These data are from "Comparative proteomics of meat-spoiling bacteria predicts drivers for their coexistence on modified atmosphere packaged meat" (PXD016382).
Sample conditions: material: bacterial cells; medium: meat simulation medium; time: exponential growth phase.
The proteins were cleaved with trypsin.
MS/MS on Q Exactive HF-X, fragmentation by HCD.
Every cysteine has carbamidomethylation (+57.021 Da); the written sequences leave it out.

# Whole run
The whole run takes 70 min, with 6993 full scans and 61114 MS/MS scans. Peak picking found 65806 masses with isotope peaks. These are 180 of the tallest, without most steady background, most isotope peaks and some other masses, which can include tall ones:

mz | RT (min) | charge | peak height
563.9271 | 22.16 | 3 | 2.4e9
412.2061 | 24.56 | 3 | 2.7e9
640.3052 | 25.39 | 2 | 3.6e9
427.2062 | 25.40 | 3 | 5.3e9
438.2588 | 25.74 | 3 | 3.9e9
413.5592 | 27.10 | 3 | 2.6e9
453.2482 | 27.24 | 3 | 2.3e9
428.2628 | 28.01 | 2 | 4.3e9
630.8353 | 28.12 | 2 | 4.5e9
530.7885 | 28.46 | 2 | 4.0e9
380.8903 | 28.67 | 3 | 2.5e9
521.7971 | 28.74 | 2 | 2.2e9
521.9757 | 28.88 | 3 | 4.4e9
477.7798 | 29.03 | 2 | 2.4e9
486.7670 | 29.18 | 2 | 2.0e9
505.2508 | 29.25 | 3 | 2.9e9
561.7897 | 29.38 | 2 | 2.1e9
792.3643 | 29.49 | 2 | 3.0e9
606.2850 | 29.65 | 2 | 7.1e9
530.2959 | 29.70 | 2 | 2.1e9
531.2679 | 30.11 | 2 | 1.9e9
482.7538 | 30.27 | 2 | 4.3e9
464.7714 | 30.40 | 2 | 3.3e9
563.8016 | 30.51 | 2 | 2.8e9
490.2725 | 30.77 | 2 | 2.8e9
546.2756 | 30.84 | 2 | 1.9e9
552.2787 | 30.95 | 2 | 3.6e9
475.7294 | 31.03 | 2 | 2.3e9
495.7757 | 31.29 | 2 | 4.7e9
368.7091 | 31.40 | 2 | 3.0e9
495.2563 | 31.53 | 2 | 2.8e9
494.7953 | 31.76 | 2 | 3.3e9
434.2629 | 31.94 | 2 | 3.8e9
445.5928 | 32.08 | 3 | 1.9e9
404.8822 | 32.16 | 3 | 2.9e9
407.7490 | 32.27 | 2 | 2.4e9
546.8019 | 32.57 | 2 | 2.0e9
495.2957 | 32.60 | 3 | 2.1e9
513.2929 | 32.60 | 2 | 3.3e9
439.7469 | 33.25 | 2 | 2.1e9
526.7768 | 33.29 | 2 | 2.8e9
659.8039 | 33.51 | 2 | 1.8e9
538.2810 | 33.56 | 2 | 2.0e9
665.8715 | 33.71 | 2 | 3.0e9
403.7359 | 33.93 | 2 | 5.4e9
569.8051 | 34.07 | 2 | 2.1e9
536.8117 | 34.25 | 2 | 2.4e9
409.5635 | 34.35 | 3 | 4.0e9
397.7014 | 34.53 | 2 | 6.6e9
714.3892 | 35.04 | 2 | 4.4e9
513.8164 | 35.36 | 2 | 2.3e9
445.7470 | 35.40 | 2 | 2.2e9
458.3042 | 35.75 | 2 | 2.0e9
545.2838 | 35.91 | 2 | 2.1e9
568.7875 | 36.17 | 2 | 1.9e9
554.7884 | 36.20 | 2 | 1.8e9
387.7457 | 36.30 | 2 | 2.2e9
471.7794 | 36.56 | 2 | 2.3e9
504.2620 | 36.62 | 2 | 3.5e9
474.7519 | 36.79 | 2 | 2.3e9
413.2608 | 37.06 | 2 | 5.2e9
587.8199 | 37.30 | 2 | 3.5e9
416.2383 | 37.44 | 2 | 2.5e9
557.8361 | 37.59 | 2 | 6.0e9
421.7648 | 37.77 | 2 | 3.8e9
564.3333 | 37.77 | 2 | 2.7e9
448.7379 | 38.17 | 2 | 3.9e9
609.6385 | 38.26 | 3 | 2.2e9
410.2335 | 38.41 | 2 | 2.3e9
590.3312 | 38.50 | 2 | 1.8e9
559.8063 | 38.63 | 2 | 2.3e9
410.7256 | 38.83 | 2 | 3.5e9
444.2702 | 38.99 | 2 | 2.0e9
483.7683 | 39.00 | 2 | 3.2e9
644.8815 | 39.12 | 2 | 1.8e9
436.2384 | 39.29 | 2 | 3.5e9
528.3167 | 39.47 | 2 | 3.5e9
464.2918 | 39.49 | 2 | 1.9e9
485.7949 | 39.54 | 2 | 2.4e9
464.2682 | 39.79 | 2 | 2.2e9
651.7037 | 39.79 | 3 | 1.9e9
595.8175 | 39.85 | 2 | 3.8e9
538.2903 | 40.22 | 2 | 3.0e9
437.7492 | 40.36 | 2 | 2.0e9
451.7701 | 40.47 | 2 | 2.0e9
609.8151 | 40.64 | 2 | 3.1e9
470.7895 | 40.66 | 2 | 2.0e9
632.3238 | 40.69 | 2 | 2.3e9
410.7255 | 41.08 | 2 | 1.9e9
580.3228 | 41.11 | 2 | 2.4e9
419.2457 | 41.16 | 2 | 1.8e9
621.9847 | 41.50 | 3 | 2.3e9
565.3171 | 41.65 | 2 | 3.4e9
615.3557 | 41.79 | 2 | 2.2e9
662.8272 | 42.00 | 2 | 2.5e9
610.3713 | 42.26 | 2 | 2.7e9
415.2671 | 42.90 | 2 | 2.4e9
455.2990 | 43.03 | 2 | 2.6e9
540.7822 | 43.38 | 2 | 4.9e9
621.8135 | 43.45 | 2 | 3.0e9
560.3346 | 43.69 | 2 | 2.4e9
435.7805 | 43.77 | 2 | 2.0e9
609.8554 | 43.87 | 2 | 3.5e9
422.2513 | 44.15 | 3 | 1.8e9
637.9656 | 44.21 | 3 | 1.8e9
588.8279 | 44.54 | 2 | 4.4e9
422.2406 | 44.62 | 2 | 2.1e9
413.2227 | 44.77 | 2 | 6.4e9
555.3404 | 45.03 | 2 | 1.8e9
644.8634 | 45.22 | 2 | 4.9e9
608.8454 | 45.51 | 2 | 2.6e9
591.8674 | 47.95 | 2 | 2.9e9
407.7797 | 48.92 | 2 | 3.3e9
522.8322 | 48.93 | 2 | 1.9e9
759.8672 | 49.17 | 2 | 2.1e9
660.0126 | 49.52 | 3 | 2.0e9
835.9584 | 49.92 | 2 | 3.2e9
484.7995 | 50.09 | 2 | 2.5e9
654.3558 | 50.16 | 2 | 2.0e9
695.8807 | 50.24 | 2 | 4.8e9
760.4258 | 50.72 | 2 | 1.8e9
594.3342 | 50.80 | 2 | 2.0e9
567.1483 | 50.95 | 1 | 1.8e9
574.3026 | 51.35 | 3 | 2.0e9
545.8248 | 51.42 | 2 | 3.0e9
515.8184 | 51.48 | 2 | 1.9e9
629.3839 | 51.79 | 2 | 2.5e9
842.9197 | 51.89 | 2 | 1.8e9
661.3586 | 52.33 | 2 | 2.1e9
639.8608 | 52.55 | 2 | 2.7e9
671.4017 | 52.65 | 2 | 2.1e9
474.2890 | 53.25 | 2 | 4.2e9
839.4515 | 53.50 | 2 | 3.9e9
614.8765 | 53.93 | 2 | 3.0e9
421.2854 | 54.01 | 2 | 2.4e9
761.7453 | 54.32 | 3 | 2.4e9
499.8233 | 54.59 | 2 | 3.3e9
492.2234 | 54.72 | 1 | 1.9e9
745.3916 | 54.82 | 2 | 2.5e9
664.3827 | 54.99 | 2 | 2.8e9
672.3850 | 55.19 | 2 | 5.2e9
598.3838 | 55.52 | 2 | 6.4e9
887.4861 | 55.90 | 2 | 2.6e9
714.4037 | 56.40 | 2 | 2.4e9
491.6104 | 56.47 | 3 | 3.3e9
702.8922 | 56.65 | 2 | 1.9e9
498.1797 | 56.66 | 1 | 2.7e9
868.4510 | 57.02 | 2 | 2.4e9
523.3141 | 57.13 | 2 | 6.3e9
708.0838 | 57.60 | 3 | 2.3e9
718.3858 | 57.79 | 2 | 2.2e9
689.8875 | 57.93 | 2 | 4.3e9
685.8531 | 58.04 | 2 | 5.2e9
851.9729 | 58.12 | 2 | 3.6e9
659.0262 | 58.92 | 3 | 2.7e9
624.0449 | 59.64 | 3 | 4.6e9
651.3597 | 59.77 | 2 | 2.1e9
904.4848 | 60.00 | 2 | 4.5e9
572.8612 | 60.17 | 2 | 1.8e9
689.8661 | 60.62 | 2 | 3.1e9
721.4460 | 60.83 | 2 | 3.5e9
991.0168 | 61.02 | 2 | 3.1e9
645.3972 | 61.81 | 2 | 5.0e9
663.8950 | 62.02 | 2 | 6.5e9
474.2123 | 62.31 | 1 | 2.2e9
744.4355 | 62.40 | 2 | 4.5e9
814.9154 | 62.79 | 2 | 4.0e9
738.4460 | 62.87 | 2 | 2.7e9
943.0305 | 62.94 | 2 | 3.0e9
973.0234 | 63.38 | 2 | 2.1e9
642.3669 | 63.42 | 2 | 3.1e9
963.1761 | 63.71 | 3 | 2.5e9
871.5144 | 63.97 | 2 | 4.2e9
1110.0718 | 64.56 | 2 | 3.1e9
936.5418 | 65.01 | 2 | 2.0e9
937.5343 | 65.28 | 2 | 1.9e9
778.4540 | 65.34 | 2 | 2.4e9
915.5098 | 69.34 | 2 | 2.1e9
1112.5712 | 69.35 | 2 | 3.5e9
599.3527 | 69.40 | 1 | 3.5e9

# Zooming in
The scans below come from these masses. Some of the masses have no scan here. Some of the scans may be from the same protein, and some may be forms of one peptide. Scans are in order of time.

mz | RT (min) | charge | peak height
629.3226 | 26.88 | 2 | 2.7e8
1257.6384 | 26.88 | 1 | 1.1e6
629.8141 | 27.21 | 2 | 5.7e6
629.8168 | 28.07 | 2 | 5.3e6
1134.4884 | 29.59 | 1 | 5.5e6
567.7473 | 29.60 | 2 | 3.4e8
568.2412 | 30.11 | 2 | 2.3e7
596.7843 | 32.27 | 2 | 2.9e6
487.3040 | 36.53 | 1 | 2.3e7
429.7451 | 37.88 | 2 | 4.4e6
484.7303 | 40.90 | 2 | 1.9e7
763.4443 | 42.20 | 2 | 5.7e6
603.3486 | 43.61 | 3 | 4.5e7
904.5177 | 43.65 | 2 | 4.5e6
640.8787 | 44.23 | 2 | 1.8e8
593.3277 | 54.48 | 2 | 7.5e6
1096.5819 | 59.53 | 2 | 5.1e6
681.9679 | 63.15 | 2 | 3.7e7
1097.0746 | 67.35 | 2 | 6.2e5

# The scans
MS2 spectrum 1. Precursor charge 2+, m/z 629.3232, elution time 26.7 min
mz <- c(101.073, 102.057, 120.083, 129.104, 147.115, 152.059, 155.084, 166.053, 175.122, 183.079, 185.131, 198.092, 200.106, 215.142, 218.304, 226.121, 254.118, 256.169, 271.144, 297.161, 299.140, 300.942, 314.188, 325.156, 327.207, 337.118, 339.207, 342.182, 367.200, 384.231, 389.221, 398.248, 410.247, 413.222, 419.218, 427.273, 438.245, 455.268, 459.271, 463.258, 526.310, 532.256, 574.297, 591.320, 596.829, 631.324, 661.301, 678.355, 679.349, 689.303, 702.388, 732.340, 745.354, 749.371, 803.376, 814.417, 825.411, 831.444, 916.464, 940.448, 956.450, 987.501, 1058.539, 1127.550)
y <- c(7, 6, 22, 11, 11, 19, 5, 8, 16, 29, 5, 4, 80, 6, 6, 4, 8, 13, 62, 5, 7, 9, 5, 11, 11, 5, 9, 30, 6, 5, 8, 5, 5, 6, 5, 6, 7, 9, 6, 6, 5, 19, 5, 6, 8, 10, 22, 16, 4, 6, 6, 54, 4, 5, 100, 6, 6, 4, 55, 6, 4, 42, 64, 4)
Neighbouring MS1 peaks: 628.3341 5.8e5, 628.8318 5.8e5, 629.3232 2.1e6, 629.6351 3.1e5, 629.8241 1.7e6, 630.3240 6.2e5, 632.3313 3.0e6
Likeliest peptide: AQAALAAENNER
Confidence in the match: 99%
Could also be: n/a
Peak labels: y(7) (803.38), b(2) (200.11), y(10) (1058.54), b(3) (271.14), y(8) (916.46), y(6) (732.34), y(9) (987.50), b(4) (342.18), b(2)-NH3 (183.08), y(5) (661.30), y(4) (532.26), y(1) (175.12), internal AAL (256.17), b(4)-NH3 (325.16), internal AALA (327.21), b(5) (455.27), b(3)-NH3 (254.12), immonium Q (101.07), b(5)-NH3 (438.25), immonium E (102.06), a(5) (427.27), internal QAAL (384.23), b(6) (526.31), a(4) (314.19), internal AL (185.13)

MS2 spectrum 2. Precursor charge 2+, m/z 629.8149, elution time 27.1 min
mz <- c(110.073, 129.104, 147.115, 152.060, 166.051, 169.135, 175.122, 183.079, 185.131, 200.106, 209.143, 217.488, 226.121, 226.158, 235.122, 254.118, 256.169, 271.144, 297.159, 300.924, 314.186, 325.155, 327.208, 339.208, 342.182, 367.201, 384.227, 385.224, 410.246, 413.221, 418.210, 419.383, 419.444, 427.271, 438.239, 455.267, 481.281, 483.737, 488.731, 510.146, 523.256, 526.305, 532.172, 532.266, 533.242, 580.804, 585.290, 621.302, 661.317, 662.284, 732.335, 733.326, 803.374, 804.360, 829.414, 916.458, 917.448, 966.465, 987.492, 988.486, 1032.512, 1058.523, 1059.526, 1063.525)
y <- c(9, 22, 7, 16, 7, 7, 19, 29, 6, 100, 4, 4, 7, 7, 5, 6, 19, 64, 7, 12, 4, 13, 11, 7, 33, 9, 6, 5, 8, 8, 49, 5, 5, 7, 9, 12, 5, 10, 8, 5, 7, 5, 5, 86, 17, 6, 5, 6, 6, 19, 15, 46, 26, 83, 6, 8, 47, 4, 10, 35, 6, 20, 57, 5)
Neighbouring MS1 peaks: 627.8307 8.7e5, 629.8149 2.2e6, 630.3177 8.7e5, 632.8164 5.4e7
Compared with scan 1, the neutral mass is about 0.98 Da heavier. Shared peaks include scan 1's b(2), b(3), b(4), b(5), b(6) and y(1). Moved by the same mass: that scan's y(4) to 533.24, y(5) to 662.28, y(6) to 733.33, y(7) to 804.36, y(8) to 917.45.
Likeliest peptide: AQAALAAEN[Deamidated]NER
Confidence in the match: 98%
Could also be: n/a
Peak labels: b(2) (200.11), y(7) (804.36), b(3) (271.14), y(10) (1059.53), y(3) (418.21), y(8) (917.45), y(6) (733.33), y(9) (988.49), b(4) (342.18), b(2)-NH3 (183.08), y(1) (175.12), internal AAL (256.17), y(5) (662.28), y(4) (533.24), b(4)-NH3 (325.16), b(5) (455.27), internal AALA (327.21), b(5)-NH3 (438.24), a(5) (427.27), b(3)-NH3 (254.12), internal QAAL (384.23), internal AL (185.13), prec-NH3++ (621.30), y(11)-H2O++ (585.29), b(6) (526.31), a(4) (314.19)

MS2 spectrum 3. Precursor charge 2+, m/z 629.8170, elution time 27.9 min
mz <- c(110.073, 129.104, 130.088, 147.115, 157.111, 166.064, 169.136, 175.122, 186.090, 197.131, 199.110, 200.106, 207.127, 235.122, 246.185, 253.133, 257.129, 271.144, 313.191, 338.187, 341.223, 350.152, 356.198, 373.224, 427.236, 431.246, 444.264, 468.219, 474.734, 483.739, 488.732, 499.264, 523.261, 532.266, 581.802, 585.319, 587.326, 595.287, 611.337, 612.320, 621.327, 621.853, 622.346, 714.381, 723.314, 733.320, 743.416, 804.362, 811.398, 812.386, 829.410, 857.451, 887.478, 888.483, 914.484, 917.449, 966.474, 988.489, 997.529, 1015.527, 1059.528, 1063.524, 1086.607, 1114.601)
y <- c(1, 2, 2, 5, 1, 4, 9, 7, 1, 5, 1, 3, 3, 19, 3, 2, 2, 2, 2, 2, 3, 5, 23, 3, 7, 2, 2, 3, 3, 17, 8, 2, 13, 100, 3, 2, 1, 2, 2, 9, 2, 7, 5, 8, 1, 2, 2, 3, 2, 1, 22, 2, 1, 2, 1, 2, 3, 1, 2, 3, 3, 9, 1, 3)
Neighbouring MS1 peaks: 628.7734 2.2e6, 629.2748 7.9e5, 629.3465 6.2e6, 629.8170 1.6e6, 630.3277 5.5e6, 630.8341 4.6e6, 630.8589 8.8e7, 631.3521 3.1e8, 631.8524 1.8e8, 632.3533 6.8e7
Likeliest peptide: AQAALAAEN[Deamidated]NER
Confidence in the match: 45%
Could also be: AQAALAAENN[Deamidated]ER, probability 25%
Peak labels, assuming the first: y(1) (175.12), b(2) (200.11), y(7) (804.36), y(10) (1059.53), b(3) (271.14), b(3)-H2O (253.13), y(6) (733.32), y(8) (917.45), y(9) (988.49), y(1)-H2O (157.11)

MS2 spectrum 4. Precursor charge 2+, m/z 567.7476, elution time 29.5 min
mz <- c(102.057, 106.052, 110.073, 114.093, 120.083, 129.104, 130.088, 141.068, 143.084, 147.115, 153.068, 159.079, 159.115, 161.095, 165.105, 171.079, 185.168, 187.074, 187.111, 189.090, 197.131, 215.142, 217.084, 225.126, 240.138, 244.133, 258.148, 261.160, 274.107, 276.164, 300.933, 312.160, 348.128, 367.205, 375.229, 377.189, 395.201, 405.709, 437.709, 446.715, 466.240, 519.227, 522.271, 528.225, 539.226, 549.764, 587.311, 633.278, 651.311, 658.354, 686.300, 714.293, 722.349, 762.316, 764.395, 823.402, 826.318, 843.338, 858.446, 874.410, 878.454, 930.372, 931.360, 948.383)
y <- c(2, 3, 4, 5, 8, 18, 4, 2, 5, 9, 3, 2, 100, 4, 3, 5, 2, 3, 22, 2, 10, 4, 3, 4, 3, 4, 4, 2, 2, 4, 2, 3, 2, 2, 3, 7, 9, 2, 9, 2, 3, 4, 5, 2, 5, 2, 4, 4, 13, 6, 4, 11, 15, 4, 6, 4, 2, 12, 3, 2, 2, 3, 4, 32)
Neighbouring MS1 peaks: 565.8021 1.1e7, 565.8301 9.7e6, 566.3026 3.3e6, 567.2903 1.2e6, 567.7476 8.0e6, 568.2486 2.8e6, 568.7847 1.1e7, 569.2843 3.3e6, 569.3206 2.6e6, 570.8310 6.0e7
Likeliest peptide: SVGEENHFES
Confidence in the match: 95%
Could also be: n/a
Peak labels: a(2) (159.12), y(8) (948.38), b(2) (187.11), immonium F (120.08), y(4) (519.23), y(8)-NH3 (931.36), immonium H (110.07), b(3) (244.13), y(5) (633.28), y(6) (762.32), internal GE (187.07), y(8)-H2O (930.37), y(2)-H2O (217.08), y(1) (106.05), immonium E (102.06), internal GE-CO (159.08), internal ENHF (528.23)

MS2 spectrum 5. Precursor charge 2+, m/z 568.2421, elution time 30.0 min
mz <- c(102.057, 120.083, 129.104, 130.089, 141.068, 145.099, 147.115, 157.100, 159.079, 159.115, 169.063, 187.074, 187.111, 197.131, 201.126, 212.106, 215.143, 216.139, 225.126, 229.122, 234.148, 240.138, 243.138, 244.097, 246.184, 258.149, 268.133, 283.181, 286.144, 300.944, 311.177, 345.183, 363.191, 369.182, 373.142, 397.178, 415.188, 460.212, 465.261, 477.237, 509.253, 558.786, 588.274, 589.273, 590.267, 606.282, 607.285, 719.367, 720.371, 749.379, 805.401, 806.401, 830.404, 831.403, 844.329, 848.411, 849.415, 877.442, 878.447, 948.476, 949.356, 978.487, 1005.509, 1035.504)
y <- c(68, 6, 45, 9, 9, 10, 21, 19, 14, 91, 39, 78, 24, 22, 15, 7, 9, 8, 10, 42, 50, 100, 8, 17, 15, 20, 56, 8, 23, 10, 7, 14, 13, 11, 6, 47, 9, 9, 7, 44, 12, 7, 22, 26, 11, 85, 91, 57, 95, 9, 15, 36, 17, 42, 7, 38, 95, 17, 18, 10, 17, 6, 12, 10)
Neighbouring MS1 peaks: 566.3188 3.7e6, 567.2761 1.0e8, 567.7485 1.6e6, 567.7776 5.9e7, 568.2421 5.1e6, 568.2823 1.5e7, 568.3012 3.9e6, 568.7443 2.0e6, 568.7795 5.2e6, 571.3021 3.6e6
Likeliest peptide: unknown

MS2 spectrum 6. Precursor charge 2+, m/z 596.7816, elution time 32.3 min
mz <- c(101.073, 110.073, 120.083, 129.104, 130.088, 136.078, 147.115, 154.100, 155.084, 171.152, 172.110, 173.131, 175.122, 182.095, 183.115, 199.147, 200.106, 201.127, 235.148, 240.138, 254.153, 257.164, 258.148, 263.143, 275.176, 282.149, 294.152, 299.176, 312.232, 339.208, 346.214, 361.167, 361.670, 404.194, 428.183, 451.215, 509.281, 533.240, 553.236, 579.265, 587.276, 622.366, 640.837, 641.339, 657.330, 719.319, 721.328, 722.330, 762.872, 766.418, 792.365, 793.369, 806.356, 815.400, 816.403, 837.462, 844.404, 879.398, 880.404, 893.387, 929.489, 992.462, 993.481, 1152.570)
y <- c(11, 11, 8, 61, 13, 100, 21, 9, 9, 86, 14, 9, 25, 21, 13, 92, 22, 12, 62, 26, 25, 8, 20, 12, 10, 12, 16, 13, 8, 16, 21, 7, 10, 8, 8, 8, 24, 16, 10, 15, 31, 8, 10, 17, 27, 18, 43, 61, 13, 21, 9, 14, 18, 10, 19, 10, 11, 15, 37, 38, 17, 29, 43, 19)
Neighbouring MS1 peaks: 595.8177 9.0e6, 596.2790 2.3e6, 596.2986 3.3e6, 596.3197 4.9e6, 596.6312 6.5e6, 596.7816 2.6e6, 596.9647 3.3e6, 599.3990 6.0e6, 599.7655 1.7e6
Likeliest peptide: QAVSSWENDR isolated at M+1
Confidence in the match: 99%
Could also be: n/a
Peak labels: y(7) (893.39), prec-H2O++ (587.28), y(8) (992.46), y(1) (175.12), b(2) (200.11), b(2)-H2O (182.10), y(6) (806.36), y(5) (719.32), y(4) (533.24), a(2) (172.11), b(3) (299.18), b(3)-NH3 (282.15), a(1) (101.07), y(3) (404.19)

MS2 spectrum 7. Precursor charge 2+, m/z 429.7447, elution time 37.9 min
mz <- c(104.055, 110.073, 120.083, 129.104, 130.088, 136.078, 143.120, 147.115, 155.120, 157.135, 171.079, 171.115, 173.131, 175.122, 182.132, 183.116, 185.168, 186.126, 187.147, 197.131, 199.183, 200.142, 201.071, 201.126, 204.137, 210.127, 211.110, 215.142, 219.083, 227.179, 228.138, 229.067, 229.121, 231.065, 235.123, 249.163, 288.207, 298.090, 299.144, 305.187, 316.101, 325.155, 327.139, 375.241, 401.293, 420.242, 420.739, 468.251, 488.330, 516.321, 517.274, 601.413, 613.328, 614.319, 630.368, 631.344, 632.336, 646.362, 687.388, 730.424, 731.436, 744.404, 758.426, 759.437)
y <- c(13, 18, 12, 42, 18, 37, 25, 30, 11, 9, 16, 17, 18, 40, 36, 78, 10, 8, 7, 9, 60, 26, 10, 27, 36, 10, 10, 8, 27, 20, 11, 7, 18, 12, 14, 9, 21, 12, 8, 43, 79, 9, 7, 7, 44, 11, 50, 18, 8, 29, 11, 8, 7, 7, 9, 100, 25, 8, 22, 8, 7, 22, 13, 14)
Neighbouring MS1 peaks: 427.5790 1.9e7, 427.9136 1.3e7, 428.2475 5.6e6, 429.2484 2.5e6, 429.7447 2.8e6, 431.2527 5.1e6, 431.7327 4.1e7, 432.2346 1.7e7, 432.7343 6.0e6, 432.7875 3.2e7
Likeliest peptide: EVLDNLR
Confidence in the match: 60%
Could also be: n/a
Peak labels: prec-H2O++ (420.74), y(1) (175.12), a(2) (201.13), y(2) (288.21), b(2) (229.12), b(2)-H2O (211.11), y(5) (630.37)

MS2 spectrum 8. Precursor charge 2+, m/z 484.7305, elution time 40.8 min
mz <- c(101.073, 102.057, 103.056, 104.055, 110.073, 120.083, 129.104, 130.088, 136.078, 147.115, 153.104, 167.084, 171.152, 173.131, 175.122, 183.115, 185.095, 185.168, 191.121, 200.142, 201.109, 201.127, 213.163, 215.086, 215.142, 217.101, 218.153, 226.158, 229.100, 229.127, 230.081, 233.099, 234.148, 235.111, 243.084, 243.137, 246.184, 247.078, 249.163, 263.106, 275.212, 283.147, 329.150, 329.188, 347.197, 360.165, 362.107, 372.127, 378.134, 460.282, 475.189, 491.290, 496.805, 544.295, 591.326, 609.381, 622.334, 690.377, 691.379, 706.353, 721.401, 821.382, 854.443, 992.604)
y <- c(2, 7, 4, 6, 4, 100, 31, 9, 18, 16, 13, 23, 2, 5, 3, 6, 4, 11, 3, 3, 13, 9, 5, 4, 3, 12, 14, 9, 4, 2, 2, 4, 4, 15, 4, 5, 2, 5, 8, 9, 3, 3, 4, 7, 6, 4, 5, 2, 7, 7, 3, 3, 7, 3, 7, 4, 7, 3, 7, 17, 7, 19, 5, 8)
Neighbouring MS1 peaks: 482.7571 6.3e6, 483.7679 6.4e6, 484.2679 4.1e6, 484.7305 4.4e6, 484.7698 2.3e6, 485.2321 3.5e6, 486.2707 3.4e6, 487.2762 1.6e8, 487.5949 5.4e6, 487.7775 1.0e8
Likeliest peptide: FDDMLEAK
Confidence in the match: 99%
Could also be: n/a
Peak labels: immonium F (120.08), y(1)-H2O (129.10), y(7) (821.38), y(6) (706.35), y(1) (147.12), a(2) (235.11), y(2) (218.15), y(2)-NH3 (201.13), y(1)-NH3 (130.09), b(2) (263.11), immonium E (102.06), y(5) (591.33), b(3) (378.13), y(3)-H2O (329.19), y(4) (460.28), immonium M (104.06), y(3) (347.20), internal DDM (362.11), internal LE (243.14), internal DM (247.08), internal DML (360.17), internal LE-CO (215.14), y(2)-H2O (200.14), internal DDML (475.19)

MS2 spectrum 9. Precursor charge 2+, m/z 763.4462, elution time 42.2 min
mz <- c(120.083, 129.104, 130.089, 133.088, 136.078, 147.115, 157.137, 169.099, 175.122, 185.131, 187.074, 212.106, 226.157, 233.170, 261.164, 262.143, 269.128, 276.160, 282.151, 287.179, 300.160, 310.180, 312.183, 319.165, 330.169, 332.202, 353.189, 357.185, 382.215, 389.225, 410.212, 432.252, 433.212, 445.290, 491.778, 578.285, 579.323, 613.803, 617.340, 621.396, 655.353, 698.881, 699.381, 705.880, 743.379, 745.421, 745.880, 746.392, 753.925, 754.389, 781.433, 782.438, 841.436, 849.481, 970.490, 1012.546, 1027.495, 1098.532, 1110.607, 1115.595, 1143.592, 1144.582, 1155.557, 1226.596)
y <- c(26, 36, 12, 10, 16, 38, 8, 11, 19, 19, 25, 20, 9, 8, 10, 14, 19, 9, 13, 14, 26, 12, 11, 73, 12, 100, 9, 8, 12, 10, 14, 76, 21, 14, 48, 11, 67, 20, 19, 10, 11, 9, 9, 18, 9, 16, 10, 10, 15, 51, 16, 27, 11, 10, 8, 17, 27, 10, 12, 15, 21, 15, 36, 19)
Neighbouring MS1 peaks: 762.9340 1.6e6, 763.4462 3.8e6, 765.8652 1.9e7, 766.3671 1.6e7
Likeliest peptide: KPAITTFNQLTYK isolated at M+1
Confidence in the match: 50%
Could also be: n/a
Peak labels: y(1) (147.12), y(1)-H2O (129.10), immonium F (120.08), immonium Y (136.08), prec-H2O++ (753.93), y(9) (1115.60), y(2) (310.18), y(1)-NH3 (130.09), b(2) (226.16), y(12)++ M+1 (699.38), y(12)++ (698.88)

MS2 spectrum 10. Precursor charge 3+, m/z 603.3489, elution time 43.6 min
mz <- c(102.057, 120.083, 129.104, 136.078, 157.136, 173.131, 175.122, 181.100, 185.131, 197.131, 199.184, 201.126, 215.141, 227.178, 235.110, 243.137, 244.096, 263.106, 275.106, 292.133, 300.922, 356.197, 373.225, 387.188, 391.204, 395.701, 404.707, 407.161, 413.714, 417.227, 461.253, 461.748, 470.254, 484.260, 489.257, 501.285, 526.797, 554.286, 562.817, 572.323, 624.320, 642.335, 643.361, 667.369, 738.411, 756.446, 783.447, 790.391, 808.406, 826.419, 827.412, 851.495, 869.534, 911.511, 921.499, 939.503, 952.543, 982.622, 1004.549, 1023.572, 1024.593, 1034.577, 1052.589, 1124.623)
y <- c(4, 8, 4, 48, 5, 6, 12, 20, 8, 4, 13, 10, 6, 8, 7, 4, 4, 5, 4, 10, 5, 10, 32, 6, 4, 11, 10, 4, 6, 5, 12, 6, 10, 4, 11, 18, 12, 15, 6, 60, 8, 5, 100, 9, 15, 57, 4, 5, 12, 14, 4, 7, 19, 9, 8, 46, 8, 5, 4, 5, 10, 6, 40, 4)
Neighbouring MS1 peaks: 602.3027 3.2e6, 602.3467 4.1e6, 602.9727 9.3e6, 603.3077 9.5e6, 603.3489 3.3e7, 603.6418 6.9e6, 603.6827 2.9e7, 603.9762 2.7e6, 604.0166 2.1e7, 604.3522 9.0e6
Likeliest peptide: ELERNPSLLIAAQPTR
Confidence in the match: 98%
Could also be: n/a
Peak labels: y(6) (643.36), y(5) (572.32), y(7) (756.45), b(8) (939.50), b(9) (1052.59), y(3) (373.23), y(8) (869.53), y(4) (501.29), b(7) (826.42), internal LL-CO (199.18), y(1) (175.12), b(8)-H2O++ (461.25), b(7)-H2O (808.41), b(9)++ (526.80), internal SL (201.13), y(3)-NH3 (356.20), b(7)-H2O++ (404.71), a(9) (1024.59), b(8)++ (470.25), a(8) (911.51), b(8)-H2O (921.50), b(5)-H2O (624.32), internal LL (227.18), internal IA (185.13), a(2) (215.14), b(7)++ (413.71), internal SL-CO (173.13), b(9)-H2O (1034.58), internal IA-CO (157.14), b(5) (642.34), y(9) (982.62), y(14)++ (783.45), a(1) (102.06), y(4)-NH3 (484.26), b(2) (243.14)
Likely also present: YQDFETATLAIHNGAR (3+), giving b(2) (292.13), b(3) (407.16), y(4) (417.23), y(5) (554.29), y(6) (667.37), y(7) (738.41), y(8) (851.50), y(9) (952.54)

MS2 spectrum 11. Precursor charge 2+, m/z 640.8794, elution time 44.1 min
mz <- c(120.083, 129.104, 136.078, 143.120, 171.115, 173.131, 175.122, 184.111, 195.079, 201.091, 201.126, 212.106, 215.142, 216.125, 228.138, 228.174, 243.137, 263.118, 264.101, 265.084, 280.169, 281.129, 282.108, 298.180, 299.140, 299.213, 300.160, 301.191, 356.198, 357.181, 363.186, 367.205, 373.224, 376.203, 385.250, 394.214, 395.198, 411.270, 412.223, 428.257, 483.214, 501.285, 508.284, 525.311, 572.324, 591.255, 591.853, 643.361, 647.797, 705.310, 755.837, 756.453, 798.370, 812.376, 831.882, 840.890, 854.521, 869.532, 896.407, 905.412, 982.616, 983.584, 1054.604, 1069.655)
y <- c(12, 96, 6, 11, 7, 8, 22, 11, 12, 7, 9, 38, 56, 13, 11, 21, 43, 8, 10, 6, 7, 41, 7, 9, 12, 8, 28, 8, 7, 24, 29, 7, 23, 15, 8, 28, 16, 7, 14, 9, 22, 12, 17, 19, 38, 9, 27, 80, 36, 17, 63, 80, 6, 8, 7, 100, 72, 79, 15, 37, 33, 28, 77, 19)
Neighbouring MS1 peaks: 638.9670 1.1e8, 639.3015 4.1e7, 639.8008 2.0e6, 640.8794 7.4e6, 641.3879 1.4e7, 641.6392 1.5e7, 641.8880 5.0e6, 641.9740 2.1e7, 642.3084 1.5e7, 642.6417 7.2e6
Relative to scan 10, this peptide measures about 527.28 Da lighter. Shared peaks include scan 10's y(1), y(3), y(4), y(5), y(6), y(7), y(8) and y(9). Moved by the same mass: that scan's b(7) to 299.14 (b(3) here), b(8) to 412.22 (b(4) here), b(9) to 525.31 (b(5) here).
Likeliest peptide: NPSLLIAAQPTR
Confidence in the match: 99%
Could also be: n/a
Peak labels: y(6) (643.36), y(7) (756.45), y(8) (869.53), b(3)-H2O (281.13), y(5) (572.32), b(2) (212.11), y(9) (982.62), b(4)-H2O (394.21), y(3) (373.22), y(1) (175.12), b(5) (525.31), y(10) (1069.66), b(5)-NH3 (508.28), b(4)-NH3 (395.20), b(4) (412.22), y(4) (501.29), b(3) (299.14), b(2)-NH3 (195.08), a(2) (184.11), internal PSL (298.18), internal PSL-H2O (280.17), y(3)-NH3 (356.20)
Likely also present: VKAEPINELLR (2+), giving b(2) (228.17), b(3) (299.21), b(4) (428.26), y(7) (854.52), y(9) (1054.60)

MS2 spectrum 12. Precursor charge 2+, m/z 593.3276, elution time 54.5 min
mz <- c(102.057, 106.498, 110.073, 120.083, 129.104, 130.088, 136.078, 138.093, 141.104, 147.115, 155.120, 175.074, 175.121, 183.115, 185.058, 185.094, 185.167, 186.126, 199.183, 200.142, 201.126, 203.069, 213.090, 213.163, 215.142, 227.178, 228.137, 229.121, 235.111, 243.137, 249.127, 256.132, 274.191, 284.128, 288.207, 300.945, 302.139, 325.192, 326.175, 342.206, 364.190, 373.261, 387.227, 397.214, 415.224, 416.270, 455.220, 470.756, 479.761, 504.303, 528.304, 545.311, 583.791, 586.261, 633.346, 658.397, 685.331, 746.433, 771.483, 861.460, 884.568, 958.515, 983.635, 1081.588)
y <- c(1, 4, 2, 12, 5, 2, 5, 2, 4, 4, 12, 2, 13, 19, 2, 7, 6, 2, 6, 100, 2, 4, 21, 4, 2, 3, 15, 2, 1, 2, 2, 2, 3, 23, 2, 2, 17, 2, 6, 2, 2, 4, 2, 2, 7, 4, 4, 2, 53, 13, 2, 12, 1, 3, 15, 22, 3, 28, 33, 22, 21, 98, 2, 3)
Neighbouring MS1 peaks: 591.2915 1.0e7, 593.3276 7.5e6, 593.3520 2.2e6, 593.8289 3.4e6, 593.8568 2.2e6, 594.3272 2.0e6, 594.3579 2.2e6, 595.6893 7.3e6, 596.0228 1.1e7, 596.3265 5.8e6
Likeliest peptide: NLPDLEMVVR
Confidence in the match: 99%
Could also be: n/a
Peak labels: a(2) (200.14), y(8) (958.52), y(8)++ (479.76), y(6) (746.43), y(7) (861.46), internal PD (213.09), b(2) (228.14), y(5) (633.35), y(4) (504.30), y(1) (175.12), internal PD-CO (185.09), internal LPD (326.18), y(3) (373.26), internal PDLE (455.22), internal PDLEMV (685.33), internal PDLEM (586.26), y(2) (274.19), internal DL-CO (201.13), y(8)-H2O++ (470.76), b(3) (325.19), internal DL (229.12), internal LE (243.14), internal LE-CO (215.14), immonium E (102.06)

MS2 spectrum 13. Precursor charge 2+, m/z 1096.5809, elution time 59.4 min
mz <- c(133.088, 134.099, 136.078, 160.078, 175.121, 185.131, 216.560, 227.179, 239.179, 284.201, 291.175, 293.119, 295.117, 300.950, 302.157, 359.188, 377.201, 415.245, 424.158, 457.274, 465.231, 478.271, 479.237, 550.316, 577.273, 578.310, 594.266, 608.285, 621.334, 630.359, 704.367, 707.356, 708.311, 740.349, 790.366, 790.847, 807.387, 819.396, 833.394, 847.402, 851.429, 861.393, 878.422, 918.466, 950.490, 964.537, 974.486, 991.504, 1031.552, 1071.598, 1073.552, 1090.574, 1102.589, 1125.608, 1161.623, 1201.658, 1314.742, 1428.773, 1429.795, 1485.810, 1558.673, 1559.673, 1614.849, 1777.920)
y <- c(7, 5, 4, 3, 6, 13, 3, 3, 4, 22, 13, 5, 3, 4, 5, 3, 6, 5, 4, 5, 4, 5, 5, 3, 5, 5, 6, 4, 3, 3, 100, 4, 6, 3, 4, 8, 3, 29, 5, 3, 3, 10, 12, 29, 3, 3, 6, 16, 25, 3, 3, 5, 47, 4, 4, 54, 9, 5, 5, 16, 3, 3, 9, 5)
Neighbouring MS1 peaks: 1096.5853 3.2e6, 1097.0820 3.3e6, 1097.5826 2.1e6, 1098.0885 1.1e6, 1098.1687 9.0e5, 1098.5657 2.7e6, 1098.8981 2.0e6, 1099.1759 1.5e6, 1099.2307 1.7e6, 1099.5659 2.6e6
Likeliest peptide: IAVMYEGNIVAIVDPETTTR
Confidence in the match: 99%
Could also be: n/a
Peak labels: y(6) (704.37), y(11) (1201.66), y(10) (1102.59), y(7) (819.40), y(8) (918.47), y(9) (1031.55), b(3) (284.20), y(14) (1485.81), b(9) (991.50), b(2) (185.13), b(8) (878.42), b(8)-NH3 (861.39), y(15) (1614.85), y(12) (1314.74), y(1) (175.12), b(9)-NH3 (974.49), y(4) (478.27), b(4) (415.25), internal AVM (302.16), internal YE (293.12), b(5) (578.31), y(16) (1777.92), b(10) (1090.57), internal MYE (424.16), b(11) (1161.62), immonium Y (136.08), b(6) (707.36), a(5) (550.32), internal MY (295.12), b(10)-NH3 (1073.55)

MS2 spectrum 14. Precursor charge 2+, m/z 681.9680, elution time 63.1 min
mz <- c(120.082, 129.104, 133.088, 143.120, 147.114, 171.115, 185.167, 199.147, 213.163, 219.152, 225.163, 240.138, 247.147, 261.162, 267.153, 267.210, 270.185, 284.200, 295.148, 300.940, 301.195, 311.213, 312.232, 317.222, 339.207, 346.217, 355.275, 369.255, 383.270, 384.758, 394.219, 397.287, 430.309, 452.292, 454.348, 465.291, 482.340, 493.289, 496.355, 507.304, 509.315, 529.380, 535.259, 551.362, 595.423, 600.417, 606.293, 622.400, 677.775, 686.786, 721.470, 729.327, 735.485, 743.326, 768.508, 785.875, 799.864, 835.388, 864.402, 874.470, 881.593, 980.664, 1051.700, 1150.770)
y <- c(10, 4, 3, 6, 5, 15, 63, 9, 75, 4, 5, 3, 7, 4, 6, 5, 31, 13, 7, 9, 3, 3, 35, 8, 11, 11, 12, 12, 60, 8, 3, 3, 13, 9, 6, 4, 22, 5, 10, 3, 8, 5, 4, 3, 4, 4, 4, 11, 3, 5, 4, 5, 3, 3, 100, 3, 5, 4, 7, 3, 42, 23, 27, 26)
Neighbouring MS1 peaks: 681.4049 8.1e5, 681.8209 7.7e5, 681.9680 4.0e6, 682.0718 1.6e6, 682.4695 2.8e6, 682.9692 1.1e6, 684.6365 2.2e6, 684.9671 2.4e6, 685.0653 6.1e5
Likeliest peptide: VIVAVLPAAVIGLK
Confidence in the match: 99%
Could also be: n/a
Peak labels: y(8) (768.51), b(2) (213.16), a(2) (185.17), b(4) (383.27), y(9) (881.59), b(3) (312.23), internal VAV (270.19), y(11) (1051.70), y(12) (1150.77), y(10) (980.66), b(5) (482.34), internal VA (171.12), internal IVA (284.20), y(4) (430.31), a(4) (355.28), internal PAAV (339.21), internal PAAVI (452.29), y(8)++ (384.76), internal PAAVIG (509.32), y(3) (317.22), a(5) (454.35), internal VA-CO (143.12), y(1) (147.11), y(5) (529.38), y(6) (600.42), b(6) (595.42), y(1)-H2O (129.10), internal PAA (240.14)

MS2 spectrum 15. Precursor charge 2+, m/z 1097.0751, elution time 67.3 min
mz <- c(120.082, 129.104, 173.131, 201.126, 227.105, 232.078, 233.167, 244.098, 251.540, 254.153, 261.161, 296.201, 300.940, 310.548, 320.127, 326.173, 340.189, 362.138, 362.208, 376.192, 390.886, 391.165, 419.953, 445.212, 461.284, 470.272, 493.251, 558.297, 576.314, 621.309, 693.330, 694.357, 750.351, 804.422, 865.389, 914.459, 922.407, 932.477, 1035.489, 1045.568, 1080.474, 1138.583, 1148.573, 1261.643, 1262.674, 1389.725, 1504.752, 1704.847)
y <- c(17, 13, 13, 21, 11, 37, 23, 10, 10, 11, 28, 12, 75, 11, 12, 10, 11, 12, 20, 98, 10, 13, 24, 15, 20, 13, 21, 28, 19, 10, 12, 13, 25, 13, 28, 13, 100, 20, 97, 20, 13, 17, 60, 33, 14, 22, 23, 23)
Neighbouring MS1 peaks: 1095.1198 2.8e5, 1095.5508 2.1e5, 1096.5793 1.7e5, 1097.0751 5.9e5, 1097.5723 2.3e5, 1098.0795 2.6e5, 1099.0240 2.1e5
Likeliest peptide: LFDISLDQLILGDEQMTNK
Confidence in the match: 99%
Could also be: n/a
Peak labels: y(8) (922.41), b(3) (376.19), y(9) (1035.49), y(10) (1148.57), y(11) (1261.64), b(2) (261.16), b(5)-H2O (558.30), y(7) (865.39), y(6) (750.35), y(15) (1704.85), y(13) (1504.75), a(2) (233.17), y(12) (1389.73), internal IS (201.13), y(4) (493.25), b(9) (1045.57), y(3) (362.21), b(8) (932.48), b(5) (576.31), immonium F (120.08), b(8)-H2O (914.46), y(1)-H2O (129.10), internal IS-CO (173.13), b(7) (804.42), y(5) (621.31)

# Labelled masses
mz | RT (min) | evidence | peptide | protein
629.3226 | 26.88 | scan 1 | AQAALAAENNER | Heme ABC transporter ATP-binding protein (A0A2R8A253)
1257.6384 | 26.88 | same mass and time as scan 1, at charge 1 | AQAALAAENNER | Heme ABC transporter ATP-binding protein (A0A2R8A253)
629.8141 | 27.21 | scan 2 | AQAALAAEN[Deamidated]NER | Heme ABC transporter ATP-binding protein (A0A2R8A253)
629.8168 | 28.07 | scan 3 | AQAALAAEN[Deamidated]NER (only a guess) | Heme ABC transporter ATP-binding protein (A0A2R8A253), if the peptide is right
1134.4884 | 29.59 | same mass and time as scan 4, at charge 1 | SVGEENHFES | Heme ABC transporter ATP-binding protein (A0A2R8A253)
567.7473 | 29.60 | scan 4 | SVGEENHFES | Heme ABC transporter ATP-binding protein (A0A2R8A253)
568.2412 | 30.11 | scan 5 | unknown | -
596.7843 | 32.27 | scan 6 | QAVSSWENDR isolated at M+1 | Transcriptional regulator (A0A7Z8CWV9)
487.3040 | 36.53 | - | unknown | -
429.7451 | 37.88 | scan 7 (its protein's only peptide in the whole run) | EVLDNLR (uncertain) | Tyrosine-protein phosphatase (A0AAW8REG5), if the peptide is right (rests on one peptide)
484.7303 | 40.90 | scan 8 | FDDMLEAK | uppP
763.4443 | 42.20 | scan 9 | KPAITTFNQLTYK isolated at M+1 (only a guess) | uppP, if the peptide is right
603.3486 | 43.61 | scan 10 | ELERNPSLLIAAQPTR | Heme ABC transporter ATP-binding protein (A0A2R8A253)
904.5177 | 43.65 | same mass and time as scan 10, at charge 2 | ELERNPSLLIAAQPTR | Heme ABC transporter ATP-binding protein (A0A2R8A253)
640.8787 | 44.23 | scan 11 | NPSLLIAAQPTR | Heme ABC transporter ATP-binding protein (A0A2R8A253)
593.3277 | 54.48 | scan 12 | NLPDLEMVVR | Transcriptional regulator (A0A7Z8CWV9)
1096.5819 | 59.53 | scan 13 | IAVMYEGNIVAIVDPETTTR | Heme ABC transporter ATP-binding protein (A0A2R8A253)
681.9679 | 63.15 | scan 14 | VIVAVLPAAVIGLK | uppP
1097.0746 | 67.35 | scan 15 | LFDISLDQLILGDEQMTNK | Transcriptional regulator (A0A7Z8CWV9)

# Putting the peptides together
- Scans 1, 2, 4, 10, 11 and 13: 5 peptides of Heme ABC transporter ATP-binding protein (CKN69_12510, A0A2R8A253). These scans cover residues 418-433, 474-493 and 508-529 of its 529 residues. Scan 3 may belong here too.
- Scans 6, 12 and 15: 3 peptides of Transcriptional regulator (CKN69_13030, A0A7Z8CWV9). These scans cover residues 30-49 and 53-71 of its 148 residues.
- Scans 8 and 14: 2 peptides of Undecaprenyl-diphosphatase (uppP, A0AAW8RAN6). These scans cover residues 89-110 of its 272 residues. Scan 9 may belong here too.